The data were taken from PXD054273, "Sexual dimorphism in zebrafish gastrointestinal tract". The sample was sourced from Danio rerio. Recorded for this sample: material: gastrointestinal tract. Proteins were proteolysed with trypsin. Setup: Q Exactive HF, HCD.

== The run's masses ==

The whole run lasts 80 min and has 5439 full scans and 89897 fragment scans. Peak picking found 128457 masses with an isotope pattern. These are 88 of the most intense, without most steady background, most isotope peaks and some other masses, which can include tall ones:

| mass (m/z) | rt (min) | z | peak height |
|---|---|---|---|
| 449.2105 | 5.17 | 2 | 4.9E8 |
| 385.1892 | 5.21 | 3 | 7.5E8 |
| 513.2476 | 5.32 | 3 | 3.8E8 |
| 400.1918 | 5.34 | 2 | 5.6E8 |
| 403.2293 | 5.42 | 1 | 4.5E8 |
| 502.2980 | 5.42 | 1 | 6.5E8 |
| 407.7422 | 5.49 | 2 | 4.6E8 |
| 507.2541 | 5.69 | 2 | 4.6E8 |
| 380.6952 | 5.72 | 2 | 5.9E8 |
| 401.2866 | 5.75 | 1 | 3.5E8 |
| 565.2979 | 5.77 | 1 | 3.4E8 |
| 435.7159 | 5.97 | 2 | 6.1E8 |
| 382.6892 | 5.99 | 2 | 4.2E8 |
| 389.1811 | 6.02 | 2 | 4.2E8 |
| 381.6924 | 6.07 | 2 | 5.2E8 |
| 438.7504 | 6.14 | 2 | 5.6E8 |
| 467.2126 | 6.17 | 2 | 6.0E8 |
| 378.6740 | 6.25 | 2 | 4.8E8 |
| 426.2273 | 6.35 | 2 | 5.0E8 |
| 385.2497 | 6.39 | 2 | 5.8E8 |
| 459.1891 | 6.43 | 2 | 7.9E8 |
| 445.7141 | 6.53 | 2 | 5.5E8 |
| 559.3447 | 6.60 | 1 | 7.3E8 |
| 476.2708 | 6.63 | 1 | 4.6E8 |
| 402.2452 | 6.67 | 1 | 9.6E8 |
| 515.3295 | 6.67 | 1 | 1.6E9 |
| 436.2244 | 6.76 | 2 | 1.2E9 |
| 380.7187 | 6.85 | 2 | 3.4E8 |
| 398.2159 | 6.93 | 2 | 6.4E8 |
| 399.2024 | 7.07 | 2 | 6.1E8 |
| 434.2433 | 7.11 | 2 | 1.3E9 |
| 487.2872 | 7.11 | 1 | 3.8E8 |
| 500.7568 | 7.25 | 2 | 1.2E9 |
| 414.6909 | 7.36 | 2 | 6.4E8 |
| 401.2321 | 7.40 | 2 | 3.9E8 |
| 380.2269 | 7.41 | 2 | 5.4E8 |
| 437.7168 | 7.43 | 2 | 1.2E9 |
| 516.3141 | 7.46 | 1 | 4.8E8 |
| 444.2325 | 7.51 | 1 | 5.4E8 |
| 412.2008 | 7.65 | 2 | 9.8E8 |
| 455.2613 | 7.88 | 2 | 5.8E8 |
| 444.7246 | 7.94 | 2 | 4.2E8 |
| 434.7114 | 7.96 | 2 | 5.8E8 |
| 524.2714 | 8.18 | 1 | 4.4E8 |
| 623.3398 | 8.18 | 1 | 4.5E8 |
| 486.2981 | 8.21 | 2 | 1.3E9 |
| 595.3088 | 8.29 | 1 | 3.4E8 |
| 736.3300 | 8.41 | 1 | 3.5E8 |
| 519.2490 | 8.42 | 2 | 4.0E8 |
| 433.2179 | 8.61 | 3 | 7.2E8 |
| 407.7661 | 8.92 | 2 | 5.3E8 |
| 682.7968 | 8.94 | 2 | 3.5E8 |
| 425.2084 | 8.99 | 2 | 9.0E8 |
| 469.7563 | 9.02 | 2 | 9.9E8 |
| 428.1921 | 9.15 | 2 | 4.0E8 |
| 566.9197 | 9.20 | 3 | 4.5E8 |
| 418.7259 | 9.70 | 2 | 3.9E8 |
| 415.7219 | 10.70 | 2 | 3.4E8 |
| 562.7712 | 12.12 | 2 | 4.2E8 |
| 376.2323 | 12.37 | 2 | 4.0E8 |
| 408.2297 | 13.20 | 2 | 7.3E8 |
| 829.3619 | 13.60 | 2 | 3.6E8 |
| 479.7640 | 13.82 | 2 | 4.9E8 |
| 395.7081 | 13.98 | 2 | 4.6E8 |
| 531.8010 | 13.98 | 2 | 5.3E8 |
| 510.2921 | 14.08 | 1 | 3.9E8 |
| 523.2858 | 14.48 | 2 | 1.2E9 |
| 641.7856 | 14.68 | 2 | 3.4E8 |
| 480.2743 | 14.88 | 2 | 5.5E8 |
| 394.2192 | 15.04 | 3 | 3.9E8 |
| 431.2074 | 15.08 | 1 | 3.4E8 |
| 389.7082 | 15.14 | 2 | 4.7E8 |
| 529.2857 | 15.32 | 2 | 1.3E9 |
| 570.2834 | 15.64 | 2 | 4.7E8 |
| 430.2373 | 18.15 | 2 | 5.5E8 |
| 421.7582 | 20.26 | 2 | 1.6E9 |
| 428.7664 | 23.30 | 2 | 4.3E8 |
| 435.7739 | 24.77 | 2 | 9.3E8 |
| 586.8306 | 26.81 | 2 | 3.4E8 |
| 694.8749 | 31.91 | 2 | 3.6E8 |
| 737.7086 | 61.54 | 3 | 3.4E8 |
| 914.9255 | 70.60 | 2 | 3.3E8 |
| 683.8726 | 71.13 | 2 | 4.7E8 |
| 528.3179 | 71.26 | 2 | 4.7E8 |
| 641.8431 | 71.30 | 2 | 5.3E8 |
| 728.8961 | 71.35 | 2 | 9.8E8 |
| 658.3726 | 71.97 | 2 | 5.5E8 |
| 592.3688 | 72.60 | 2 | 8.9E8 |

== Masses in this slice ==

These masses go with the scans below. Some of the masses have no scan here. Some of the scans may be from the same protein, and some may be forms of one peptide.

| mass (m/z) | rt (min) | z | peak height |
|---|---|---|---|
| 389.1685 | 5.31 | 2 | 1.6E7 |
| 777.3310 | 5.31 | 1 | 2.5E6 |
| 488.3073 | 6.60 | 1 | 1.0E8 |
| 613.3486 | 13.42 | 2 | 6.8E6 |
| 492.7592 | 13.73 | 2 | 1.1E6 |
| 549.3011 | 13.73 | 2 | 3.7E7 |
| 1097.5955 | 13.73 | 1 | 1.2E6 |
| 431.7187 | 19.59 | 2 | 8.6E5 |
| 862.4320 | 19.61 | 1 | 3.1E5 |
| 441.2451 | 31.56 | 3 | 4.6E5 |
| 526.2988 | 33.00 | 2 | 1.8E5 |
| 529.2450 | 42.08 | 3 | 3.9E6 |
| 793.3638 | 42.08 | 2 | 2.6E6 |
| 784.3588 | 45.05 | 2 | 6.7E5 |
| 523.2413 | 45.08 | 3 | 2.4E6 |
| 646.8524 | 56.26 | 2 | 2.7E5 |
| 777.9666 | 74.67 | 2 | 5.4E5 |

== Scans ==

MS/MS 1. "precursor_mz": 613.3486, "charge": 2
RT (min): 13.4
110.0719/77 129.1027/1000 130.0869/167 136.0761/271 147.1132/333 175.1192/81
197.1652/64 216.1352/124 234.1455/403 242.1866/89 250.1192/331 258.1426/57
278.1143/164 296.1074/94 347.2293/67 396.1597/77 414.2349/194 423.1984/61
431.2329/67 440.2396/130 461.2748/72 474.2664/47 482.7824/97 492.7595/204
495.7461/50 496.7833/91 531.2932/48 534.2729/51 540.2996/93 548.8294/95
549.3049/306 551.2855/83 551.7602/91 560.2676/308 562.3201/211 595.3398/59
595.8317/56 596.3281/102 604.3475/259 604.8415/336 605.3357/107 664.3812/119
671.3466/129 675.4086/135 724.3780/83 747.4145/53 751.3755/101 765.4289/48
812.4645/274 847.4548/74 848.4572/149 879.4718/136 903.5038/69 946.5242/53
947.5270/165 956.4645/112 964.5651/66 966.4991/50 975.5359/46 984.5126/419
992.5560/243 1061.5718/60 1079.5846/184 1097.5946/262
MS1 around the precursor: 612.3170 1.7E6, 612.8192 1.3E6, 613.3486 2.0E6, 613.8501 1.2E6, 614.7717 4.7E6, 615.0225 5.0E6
ID: KLGDHITNLSK
How sure: 0.99
Lower-ranked matches: none
Source protein: Ferritin (fthl27, Q6DHT8)
Labelled peaks:
mz,ion
147.1132,y1 +K
234.1455,y2 +S
347.2293,y3 +L
461.2748,y4 +N
562.3201,y5 +T
675.4086,y6 +I
812.4645,y7 +H
984.5126,y9 +GD
492.7595,y9++
1097.5946,y10 +L
549.3049,y10++
242.1866,b2 +KL
414.2349,b4 +GD
664.3812,b6 +HI
765.4289,b7 +T
879.4718,b8 +N
440.2396,b8++
992.5560,b9 +L
496.7833,b9++
1079.5846,b10 +S
540.2996,b10++
129.1027,y1-H2O
130.0869,y1-NH3
216.1352,y2-H2O
966.4991,y9-H2O
534.2729,b5-NH3
747.4145,b7-H2O
431.2329,b8-H2O++
975.5359,b9-NH3
1061.5718,b10-H2O
531.2932,b10-H2O++
964.5651,a9
604.3475,p-H2O++
604.8415,p-NH3++
423.1984,LGDH internal
110.0719,immonium H

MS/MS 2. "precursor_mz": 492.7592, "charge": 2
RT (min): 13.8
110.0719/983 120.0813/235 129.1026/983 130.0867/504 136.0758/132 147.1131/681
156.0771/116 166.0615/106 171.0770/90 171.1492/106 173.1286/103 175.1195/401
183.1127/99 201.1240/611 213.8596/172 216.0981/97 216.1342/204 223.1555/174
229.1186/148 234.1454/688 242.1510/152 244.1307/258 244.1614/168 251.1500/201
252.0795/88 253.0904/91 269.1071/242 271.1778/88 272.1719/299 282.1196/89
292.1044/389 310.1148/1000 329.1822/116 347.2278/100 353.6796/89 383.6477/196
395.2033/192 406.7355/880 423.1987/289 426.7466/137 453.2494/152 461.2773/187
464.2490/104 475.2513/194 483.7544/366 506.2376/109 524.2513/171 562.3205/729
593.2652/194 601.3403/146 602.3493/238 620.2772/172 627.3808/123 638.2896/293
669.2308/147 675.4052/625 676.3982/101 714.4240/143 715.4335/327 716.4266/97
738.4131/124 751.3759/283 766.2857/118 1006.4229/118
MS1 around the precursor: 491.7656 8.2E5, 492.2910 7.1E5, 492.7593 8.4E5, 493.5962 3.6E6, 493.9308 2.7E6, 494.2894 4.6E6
Against scan 1, the neutral mass is about 241.18 Da lighter. Shared peaks include that scan's y1, y2, y3, y4, y5 and y6. Moved by the same mass: scan 1's b6 to 423.1987 (b4 here), b7 to 524.2513 (b5 here), b8 to 638.2896 (b6 here), b9 to 751.3759 (b7 here).
ID: GDHITNLSK
How sure: 0.99
Lower-ranked matches: none
Source protein: Ferritin (fthl27, Q6DHT8)
Labelled peaks:
mz,ion
147.1131,y1 +K
234.1454,y2 +S
347.2278,y3 +L
461.2773,y4 +N
562.3205,y5 +T
675.4052,y6 +I
406.7355,y7++ +H
464.2490,y8++ +D
310.1148,b3 +GDH
423.1987,b4 +I
524.2513,b5 +T
638.2896,b6 +N
751.3759,b7 +L
129.1026,y1-H2O
130.0867,y1-NH3
216.1342,y2-H2O
292.1044,b3-H2O
506.2376,b5-H2O
620.2772,b6-H2O
282.1196,a3
395.2033,a4
483.7544,p-H2O++
173.1286,LS-CO internal
183.1127,LS-H2O internal
201.1240,LS internal
216.0981,TN internal
223.1555,HI-CO internal
251.1500,HI internal
329.1822,ITN internal
110.0719,immonium H

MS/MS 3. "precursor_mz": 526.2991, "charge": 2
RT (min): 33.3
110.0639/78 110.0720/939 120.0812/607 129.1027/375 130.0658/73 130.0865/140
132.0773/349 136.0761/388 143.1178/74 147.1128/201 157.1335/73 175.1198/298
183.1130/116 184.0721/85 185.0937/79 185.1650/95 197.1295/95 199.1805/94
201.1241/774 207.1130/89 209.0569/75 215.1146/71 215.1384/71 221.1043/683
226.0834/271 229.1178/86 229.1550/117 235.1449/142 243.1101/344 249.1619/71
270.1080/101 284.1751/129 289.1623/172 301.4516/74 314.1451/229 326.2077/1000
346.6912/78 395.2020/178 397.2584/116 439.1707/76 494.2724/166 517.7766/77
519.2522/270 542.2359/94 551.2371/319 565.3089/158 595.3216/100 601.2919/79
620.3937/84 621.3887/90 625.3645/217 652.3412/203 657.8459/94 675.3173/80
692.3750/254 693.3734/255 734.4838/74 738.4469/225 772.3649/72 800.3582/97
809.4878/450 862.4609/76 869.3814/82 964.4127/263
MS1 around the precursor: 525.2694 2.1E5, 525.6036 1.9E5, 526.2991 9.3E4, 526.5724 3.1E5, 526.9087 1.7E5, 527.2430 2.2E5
ID: NQALLDLHK
How sure: 0.99
Lower-ranked matches: none
Source protein: Ferritin (fthl27, Q6DHT8)
Labelled peaks:
mz,ion
147.1128,y1 +K
284.1751,y2 +H
397.2584,y3 +L
625.3645,y5 +LD
738.4469,y6 +L
809.4878,y7 +A
243.1101,b2 +NQ
314.1451,b3 +A
129.1027,y1-H2O
130.0865,y1-NH3
494.2724,y4-H2O
226.0834,b2-NH3
215.1146,a2
517.7766,p-NH3++
110.0720,immonium H

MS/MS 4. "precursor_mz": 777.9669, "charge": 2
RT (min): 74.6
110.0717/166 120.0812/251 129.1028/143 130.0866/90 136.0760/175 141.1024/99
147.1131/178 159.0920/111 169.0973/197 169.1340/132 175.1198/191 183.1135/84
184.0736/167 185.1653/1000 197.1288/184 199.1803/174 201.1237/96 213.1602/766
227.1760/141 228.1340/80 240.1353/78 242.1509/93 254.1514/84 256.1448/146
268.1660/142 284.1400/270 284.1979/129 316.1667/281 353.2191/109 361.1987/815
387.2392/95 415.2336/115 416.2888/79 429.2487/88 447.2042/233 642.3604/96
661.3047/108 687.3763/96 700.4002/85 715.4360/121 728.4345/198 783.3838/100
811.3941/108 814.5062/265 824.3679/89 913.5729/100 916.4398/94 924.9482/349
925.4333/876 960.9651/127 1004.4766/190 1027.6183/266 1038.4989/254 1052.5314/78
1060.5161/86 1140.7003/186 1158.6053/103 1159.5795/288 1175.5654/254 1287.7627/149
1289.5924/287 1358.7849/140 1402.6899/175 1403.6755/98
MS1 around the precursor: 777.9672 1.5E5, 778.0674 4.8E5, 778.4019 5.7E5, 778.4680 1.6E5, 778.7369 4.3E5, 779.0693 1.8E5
ID: VPAFLNVVDIAGLVK
How sure: 0.99
Lower-ranked matches: none
Source protein: Obg-like ATPase 1 (ola1, Q7ZU42)
Labelled peaks:
mz,ion
147.1131,y1 +K
416.2888,y4 +GLV
715.4360,y7 +DIA
814.5062,y8 +V
913.5729,y9 +V
1027.6183,y10 +N
1140.7003,y11 +L
1287.7627,y12 +F
728.4345,y14++ +PA
197.1288,b2 +VP
268.1660,b3 +A
415.2336,b4 +F
642.3604,b6 +LN
129.1028,y1-H2O
130.0866,y1-NH3
169.1340,a2
387.2392,a4
242.1509,IAG internal
316.1667,PAF internal
429.2487,PAFL internal
120.0812,immonium F
Looks chimeric with: VLLSAPWYINHITYGQDWR/3 at m/z 778.07, with y1 175.1198, b2 213.1602, y2 361.1987, y5 661.3047, y6 824.3679, y8 1038.4989, y9 1175.5654, y11 1402.6899

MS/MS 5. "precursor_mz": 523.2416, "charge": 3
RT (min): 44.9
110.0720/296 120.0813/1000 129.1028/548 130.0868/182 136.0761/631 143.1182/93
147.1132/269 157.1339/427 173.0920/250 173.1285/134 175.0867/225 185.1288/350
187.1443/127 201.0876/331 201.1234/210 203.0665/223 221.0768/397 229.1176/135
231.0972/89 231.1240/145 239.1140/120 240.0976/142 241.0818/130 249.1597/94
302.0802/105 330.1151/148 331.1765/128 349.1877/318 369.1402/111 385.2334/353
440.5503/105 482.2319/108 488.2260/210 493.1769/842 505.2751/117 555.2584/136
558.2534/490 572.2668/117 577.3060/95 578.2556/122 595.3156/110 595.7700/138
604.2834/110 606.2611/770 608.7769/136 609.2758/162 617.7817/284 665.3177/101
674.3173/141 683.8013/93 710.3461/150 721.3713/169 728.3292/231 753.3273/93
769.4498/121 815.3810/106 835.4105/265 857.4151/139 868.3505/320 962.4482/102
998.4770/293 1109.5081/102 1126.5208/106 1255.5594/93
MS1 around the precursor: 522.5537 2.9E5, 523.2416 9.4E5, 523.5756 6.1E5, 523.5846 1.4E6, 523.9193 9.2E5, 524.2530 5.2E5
ID: M[+15.9949]AE[-18.0106]YLFDKHTLDS
How sure: 0.85
Lower-ranked matches: none
Source protein: Ferritin (fthl27, Q6DHT8)
Labelled peaks:
mz,ion
221.0768,y2 +DS
572.2668,y5 +HTL
815.3810,y7 +DK
962.4482,y8 +F
330.1151,b3 +M[+15.9949]AE[-18.0106]
493.1769,b4 +Y
606.2611,b5 +L
753.3273,b6 +F
868.3505,b7 +D
617.7817,b10++ +KHT
674.3173,b11++ +L
203.0665,y2-H2O
558.2534,b9-H2O++
608.7769,b10-H2O++
609.2758,b10-NH3++
665.3177,b11-H2O++
201.1234,LD-CO internal
229.1176,LD internal
239.1140,HT internal
482.2319,DKHT internal
110.0720,immonium H
120.0813,immonium F
136.0761,immonium Y

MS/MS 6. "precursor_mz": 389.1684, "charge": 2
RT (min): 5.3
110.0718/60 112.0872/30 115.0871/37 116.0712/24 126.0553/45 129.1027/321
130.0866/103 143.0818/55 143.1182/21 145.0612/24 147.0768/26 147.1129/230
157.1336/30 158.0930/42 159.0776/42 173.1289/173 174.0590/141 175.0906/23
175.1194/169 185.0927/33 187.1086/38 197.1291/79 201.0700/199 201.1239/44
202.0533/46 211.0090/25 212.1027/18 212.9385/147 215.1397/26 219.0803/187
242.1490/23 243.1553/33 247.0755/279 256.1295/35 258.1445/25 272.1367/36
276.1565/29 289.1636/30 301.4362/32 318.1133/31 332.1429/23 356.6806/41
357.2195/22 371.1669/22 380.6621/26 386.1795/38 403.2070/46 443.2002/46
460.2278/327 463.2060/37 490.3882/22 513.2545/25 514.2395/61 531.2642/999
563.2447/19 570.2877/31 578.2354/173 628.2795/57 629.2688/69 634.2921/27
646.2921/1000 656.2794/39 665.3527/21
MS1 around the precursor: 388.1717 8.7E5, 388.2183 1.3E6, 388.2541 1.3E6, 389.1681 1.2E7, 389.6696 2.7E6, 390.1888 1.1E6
ID: MDAGNNR
How sure: 0.99
Lower-ranked matches: none
Source protein: Ferritin (fthl27, Q6DHT8)
Labelled peaks:
mz,ion
175.1194,y1 +R
289.1636,y2 +N
403.2070,y3 +N
460.2278,y4 +G
531.2642,y5 +A
646.2921,y6 +D
247.0755,b2 +MD
318.1133,b3 +A
158.0930,y1-NH3
272.1367,y2-NH3
386.1795,y3-NH3
443.2002,y4-NH3
514.2395,y5-NH3
628.2795,y6-H2O
629.2688,y6-NH3
219.0803,a2
112.0872,immonium R-NH3

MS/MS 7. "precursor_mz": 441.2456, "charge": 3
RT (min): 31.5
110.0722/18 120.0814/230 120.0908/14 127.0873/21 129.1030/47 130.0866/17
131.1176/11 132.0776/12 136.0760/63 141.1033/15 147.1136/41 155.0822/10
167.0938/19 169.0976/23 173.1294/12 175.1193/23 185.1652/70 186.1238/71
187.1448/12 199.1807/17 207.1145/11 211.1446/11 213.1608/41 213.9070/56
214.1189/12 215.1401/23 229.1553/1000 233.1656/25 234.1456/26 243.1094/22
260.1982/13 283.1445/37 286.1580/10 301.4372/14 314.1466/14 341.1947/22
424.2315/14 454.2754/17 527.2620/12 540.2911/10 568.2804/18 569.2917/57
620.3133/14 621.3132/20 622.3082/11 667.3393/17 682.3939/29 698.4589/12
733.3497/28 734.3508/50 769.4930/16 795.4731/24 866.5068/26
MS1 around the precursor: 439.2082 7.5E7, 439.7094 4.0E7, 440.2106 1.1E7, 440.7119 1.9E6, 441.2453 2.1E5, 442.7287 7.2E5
ID: NVNQALLDLH[+57.0215]K
How sure: 0.40
Lower-ranked matches: none
Source protein: Ferritin (fthl27, Q6DHT8), if the peptide is right
Labelled peaks:
mz,ion
147.1136,y1 +K
341.1947,y2 +H[+57.0215]
454.2754,y3 +L
682.3939,y5 +LD
795.4731,y6 +L
866.5068,y7 +A
214.1189,b2 +NV
527.2620,b5 +NQA
129.1030,y1-H2O
130.0866,y1-NH3
186.1238,a2
110.0722,immonium H

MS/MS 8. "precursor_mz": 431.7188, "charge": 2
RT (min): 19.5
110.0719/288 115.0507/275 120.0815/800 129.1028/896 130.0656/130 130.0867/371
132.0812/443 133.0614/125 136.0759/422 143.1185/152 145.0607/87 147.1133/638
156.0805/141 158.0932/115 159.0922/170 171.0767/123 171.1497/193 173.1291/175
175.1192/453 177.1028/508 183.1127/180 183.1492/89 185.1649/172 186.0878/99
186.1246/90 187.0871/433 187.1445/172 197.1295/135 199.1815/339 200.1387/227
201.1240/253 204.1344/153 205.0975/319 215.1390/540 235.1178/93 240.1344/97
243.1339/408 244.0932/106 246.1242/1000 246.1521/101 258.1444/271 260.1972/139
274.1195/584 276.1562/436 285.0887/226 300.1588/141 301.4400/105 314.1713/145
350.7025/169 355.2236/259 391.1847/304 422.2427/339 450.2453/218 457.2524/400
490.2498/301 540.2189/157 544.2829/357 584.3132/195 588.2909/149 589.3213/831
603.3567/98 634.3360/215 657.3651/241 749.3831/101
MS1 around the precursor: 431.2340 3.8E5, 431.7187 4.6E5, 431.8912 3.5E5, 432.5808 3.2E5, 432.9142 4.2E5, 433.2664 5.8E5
ID: SWVVDEK
How sure: 0.99
Lower-ranked matches: none
Source protein: Obg-like ATPase 1 (ola1, Q7ZU42)
Labelled peaks:
mz,ion
147.1133,y1 +K
276.1562,y2 +E
391.1847,y3 +D
490.2498,y4 +V
589.3213,y5 +V
274.1195,b2 +SW
129.1028,y1-H2O
130.0867,y1-NH3
258.1444,y2-H2O
246.1242,a2
314.1713,VVD internal
159.0922,immonium W

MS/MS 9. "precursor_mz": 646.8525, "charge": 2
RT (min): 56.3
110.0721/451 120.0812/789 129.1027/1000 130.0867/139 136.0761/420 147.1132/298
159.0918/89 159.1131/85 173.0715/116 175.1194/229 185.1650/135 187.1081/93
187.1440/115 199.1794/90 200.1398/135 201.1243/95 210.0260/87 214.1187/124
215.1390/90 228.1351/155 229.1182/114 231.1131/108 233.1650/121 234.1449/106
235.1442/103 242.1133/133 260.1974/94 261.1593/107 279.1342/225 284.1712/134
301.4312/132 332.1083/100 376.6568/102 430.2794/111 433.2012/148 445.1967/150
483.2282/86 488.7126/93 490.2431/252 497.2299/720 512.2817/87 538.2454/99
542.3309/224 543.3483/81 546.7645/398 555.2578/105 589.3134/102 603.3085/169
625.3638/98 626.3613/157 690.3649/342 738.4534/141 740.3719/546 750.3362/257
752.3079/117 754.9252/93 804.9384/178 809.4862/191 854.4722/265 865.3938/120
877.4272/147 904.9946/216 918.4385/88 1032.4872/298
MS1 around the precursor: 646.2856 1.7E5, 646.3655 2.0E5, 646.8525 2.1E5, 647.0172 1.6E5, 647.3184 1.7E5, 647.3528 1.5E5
Compared with scan 3, the neutral mass is about 241.11 Da heavier. Shared peaks include scan 3's y1, y2, y5, y6 and y7. Shifted by that mass: scan 3's b3 to 555.2578 (b5 here).
ID: [+27.9949]-NVNQALLDLHK
How sure: 0.70
Lower-ranked matches: none
Source protein: Ferritin (fthl27, Q6DHT8), if the peptide is right
Labelled peaks:
mz,ion
147.1132,y1 +K
284.1712,y2 +H
512.2817,y4 +DL
625.3638,y5 +L
738.4534,y6 +L
809.4862,y7 +A
242.1133,b2 +[+27.9949]-NV
555.2578,b5 +NQA
129.1027,y1-H2O
130.0867,y1-NH3
214.1187,a2
110.0721,immonium H

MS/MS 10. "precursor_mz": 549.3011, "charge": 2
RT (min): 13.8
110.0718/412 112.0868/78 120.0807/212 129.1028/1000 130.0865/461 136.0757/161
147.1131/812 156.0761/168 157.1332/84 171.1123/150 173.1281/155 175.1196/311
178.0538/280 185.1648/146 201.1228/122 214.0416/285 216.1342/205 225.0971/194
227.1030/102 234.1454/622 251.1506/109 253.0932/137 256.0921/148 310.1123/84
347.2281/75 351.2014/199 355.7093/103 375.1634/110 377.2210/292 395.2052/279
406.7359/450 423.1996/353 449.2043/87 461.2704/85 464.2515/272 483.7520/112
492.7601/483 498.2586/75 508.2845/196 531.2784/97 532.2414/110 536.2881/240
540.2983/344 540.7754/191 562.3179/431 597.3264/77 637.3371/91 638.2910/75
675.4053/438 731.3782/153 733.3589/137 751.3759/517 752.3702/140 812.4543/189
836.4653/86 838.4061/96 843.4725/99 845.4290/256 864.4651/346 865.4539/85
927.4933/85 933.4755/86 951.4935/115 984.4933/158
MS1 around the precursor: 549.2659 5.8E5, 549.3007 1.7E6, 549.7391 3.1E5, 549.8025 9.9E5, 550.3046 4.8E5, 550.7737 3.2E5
Against scan 2, this peptide measures about 113.08 Da heavier. The two peak together, so the shorter may have broken off the longer in the ion source. Recurring here: that scan's y1, y2, y3, y4, y5, y6, y7++ and y8++. Shifted by that mass: that scan's b3 to 423.1996 (b4 here), b4 to 536.2881 (b5 here), b5 to 637.3371 (b6 here), b6 to 751.3759 (b7 here), b7 to 864.4651 (b8 here).
ID: LGDHITNLSK
How sure: 0.99
Lower-ranked matches: none
Source protein: Ferritin (fthl27, Q6DHT8)
Labelled peaks:
mz,ion
147.1131,y1 +K
234.1454,y2 +S
347.2281,y3 +L
461.2704,y4 +N
562.3179,y5 +T
675.4053,y6 +I
812.4543,y7 +H
406.7359,y7++
927.4933,y8 +D
464.2515,y8++
984.4933,y9 +G
492.7601,y9++
171.1123,b2 +LG
423.1996,b4 +DH
536.2881,b5 +I
637.3371,b6 +T
751.3759,b7 +N
864.4651,b8 +L
951.4935,b9 +S
129.1028,y1-H2O
130.0865,y1-NH3
216.1342,y2-H2O
483.7520,y9-H2O++
733.3589,b7-H2O
933.4755,b9-H2O
395.2052,a4
836.4653,a8
540.2983,p-H2O++
173.1281,LS-CO internal
201.1228,LS internal
225.0971,DH-CO internal
251.1506,HI internal
253.0932,DH internal
110.0718,immonium H

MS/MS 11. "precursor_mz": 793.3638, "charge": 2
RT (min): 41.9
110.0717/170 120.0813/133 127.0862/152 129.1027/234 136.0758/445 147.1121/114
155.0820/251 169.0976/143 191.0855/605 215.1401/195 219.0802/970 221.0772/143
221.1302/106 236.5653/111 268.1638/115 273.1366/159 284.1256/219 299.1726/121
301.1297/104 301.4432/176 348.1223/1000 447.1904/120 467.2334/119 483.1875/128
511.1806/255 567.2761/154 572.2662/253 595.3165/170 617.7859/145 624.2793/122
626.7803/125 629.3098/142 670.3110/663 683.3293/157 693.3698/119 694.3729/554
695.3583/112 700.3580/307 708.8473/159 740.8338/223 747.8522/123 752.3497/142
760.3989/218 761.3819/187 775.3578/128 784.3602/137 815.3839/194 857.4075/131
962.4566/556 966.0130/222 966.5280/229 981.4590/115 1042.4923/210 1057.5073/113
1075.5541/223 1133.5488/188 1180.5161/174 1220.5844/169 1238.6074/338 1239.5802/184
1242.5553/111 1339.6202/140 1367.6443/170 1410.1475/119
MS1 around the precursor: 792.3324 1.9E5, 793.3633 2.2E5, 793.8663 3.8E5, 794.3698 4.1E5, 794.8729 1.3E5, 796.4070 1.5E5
Relative to scan 5, this peptide measures about 18.01 Da heavier. Shared peaks include scan 5's y2, y5, y7 and y8. Moved by the same mass, divided by the ion's charge: scan 5's b3 to 348.1223, b4 to 511.1806, b5 to 624.2793, b10++ to 626.7803, b11++ to 683.3293.
ID: M[+15.9949]AEYLFDKHTLDS
How sure: 0.99
Lower-ranked matches: none
Source protein: Ferritin (fthl27, Q6DHT8)
Labelled peaks:
mz,ion
221.0772,y2 +DS
572.2662,y5 +HTL
700.3580,y6 +K
815.3839,y7 +D
962.4566,y8 +F
1075.5541,y9 +L
1238.6074,y10 +Y
1367.6443,y11 +E
219.0802,b2 +M[+15.9949]A
348.1223,b3 +E
511.1806,b4 +Y
624.2793,b5 +L
626.7803,b10++
683.3293,b11++ +L
740.8338,b12++ +D
1220.5844,y10-H2O
155.0820,b2-CH4SO
284.1256,b3-CH4SO
447.1904,b4-CH4SO
617.7859,b10-H2O++
191.0855,a2
483.1875,a4
784.3602,p-H2O++
215.1401,TL internal
110.0717,immonium H
120.0813,immonium F
136.0758,immonium Y

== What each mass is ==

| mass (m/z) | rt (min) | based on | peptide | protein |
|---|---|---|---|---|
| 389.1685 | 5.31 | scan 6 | MDAGNNR | fthl27 |
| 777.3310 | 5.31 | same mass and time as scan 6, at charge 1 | MDAGNNR | fthl27 |
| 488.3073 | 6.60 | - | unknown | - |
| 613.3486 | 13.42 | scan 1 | KLGDHITNLSK | fthl27 |
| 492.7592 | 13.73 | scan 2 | GDHITNLSK | fthl27 |
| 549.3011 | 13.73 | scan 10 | LGDHITNLSK | fthl27 |
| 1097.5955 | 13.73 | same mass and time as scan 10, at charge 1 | LGDHITNLSK | fthl27 |
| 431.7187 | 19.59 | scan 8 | SWVVDEK | ola1 |
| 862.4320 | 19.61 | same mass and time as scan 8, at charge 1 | SWVVDEK | ola1 |
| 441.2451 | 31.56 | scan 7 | NVNQALLDLH[+57.0215]K (only a guess) | fthl27, if the peptide is right |
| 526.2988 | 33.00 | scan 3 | NQALLDLHK | fthl27 |
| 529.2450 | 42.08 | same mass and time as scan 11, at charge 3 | M[+15.9949]AEYLFDKHTLDS | fthl27 |
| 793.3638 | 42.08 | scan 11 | M[+15.9949]AEYLFDKHTLDS | fthl27 |
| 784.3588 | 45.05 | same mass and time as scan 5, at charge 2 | M[+15.9949]AE[-18.0106]YLFDKHTLDS | fthl27 |
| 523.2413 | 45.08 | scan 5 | M[+15.9949]AE[-18.0106]YLFDKHTLDS | fthl27 |
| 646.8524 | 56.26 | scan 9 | [+27.9949]-NVNQALLDLHK (uncertain) | fthl27, if the peptide is right |
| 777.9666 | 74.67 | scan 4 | VPAFLNVVDIAGLVK | ola1 |

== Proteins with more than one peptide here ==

- Scans 1, 2, 3, 5, 6, 10 and 11: 6 peptides of Ferritin (fthl27, Q6DHT8). These scans cover residues 108-116 and 144-174 of its 174 residues. Scans 7 and 9 may belong here too.
- Scans 4 and 8: 2 peptides of Obg-like ATPase 1 (ola1, Q7ZU42). These scans cover residues 84-98 and 191-197 of its 396 residues.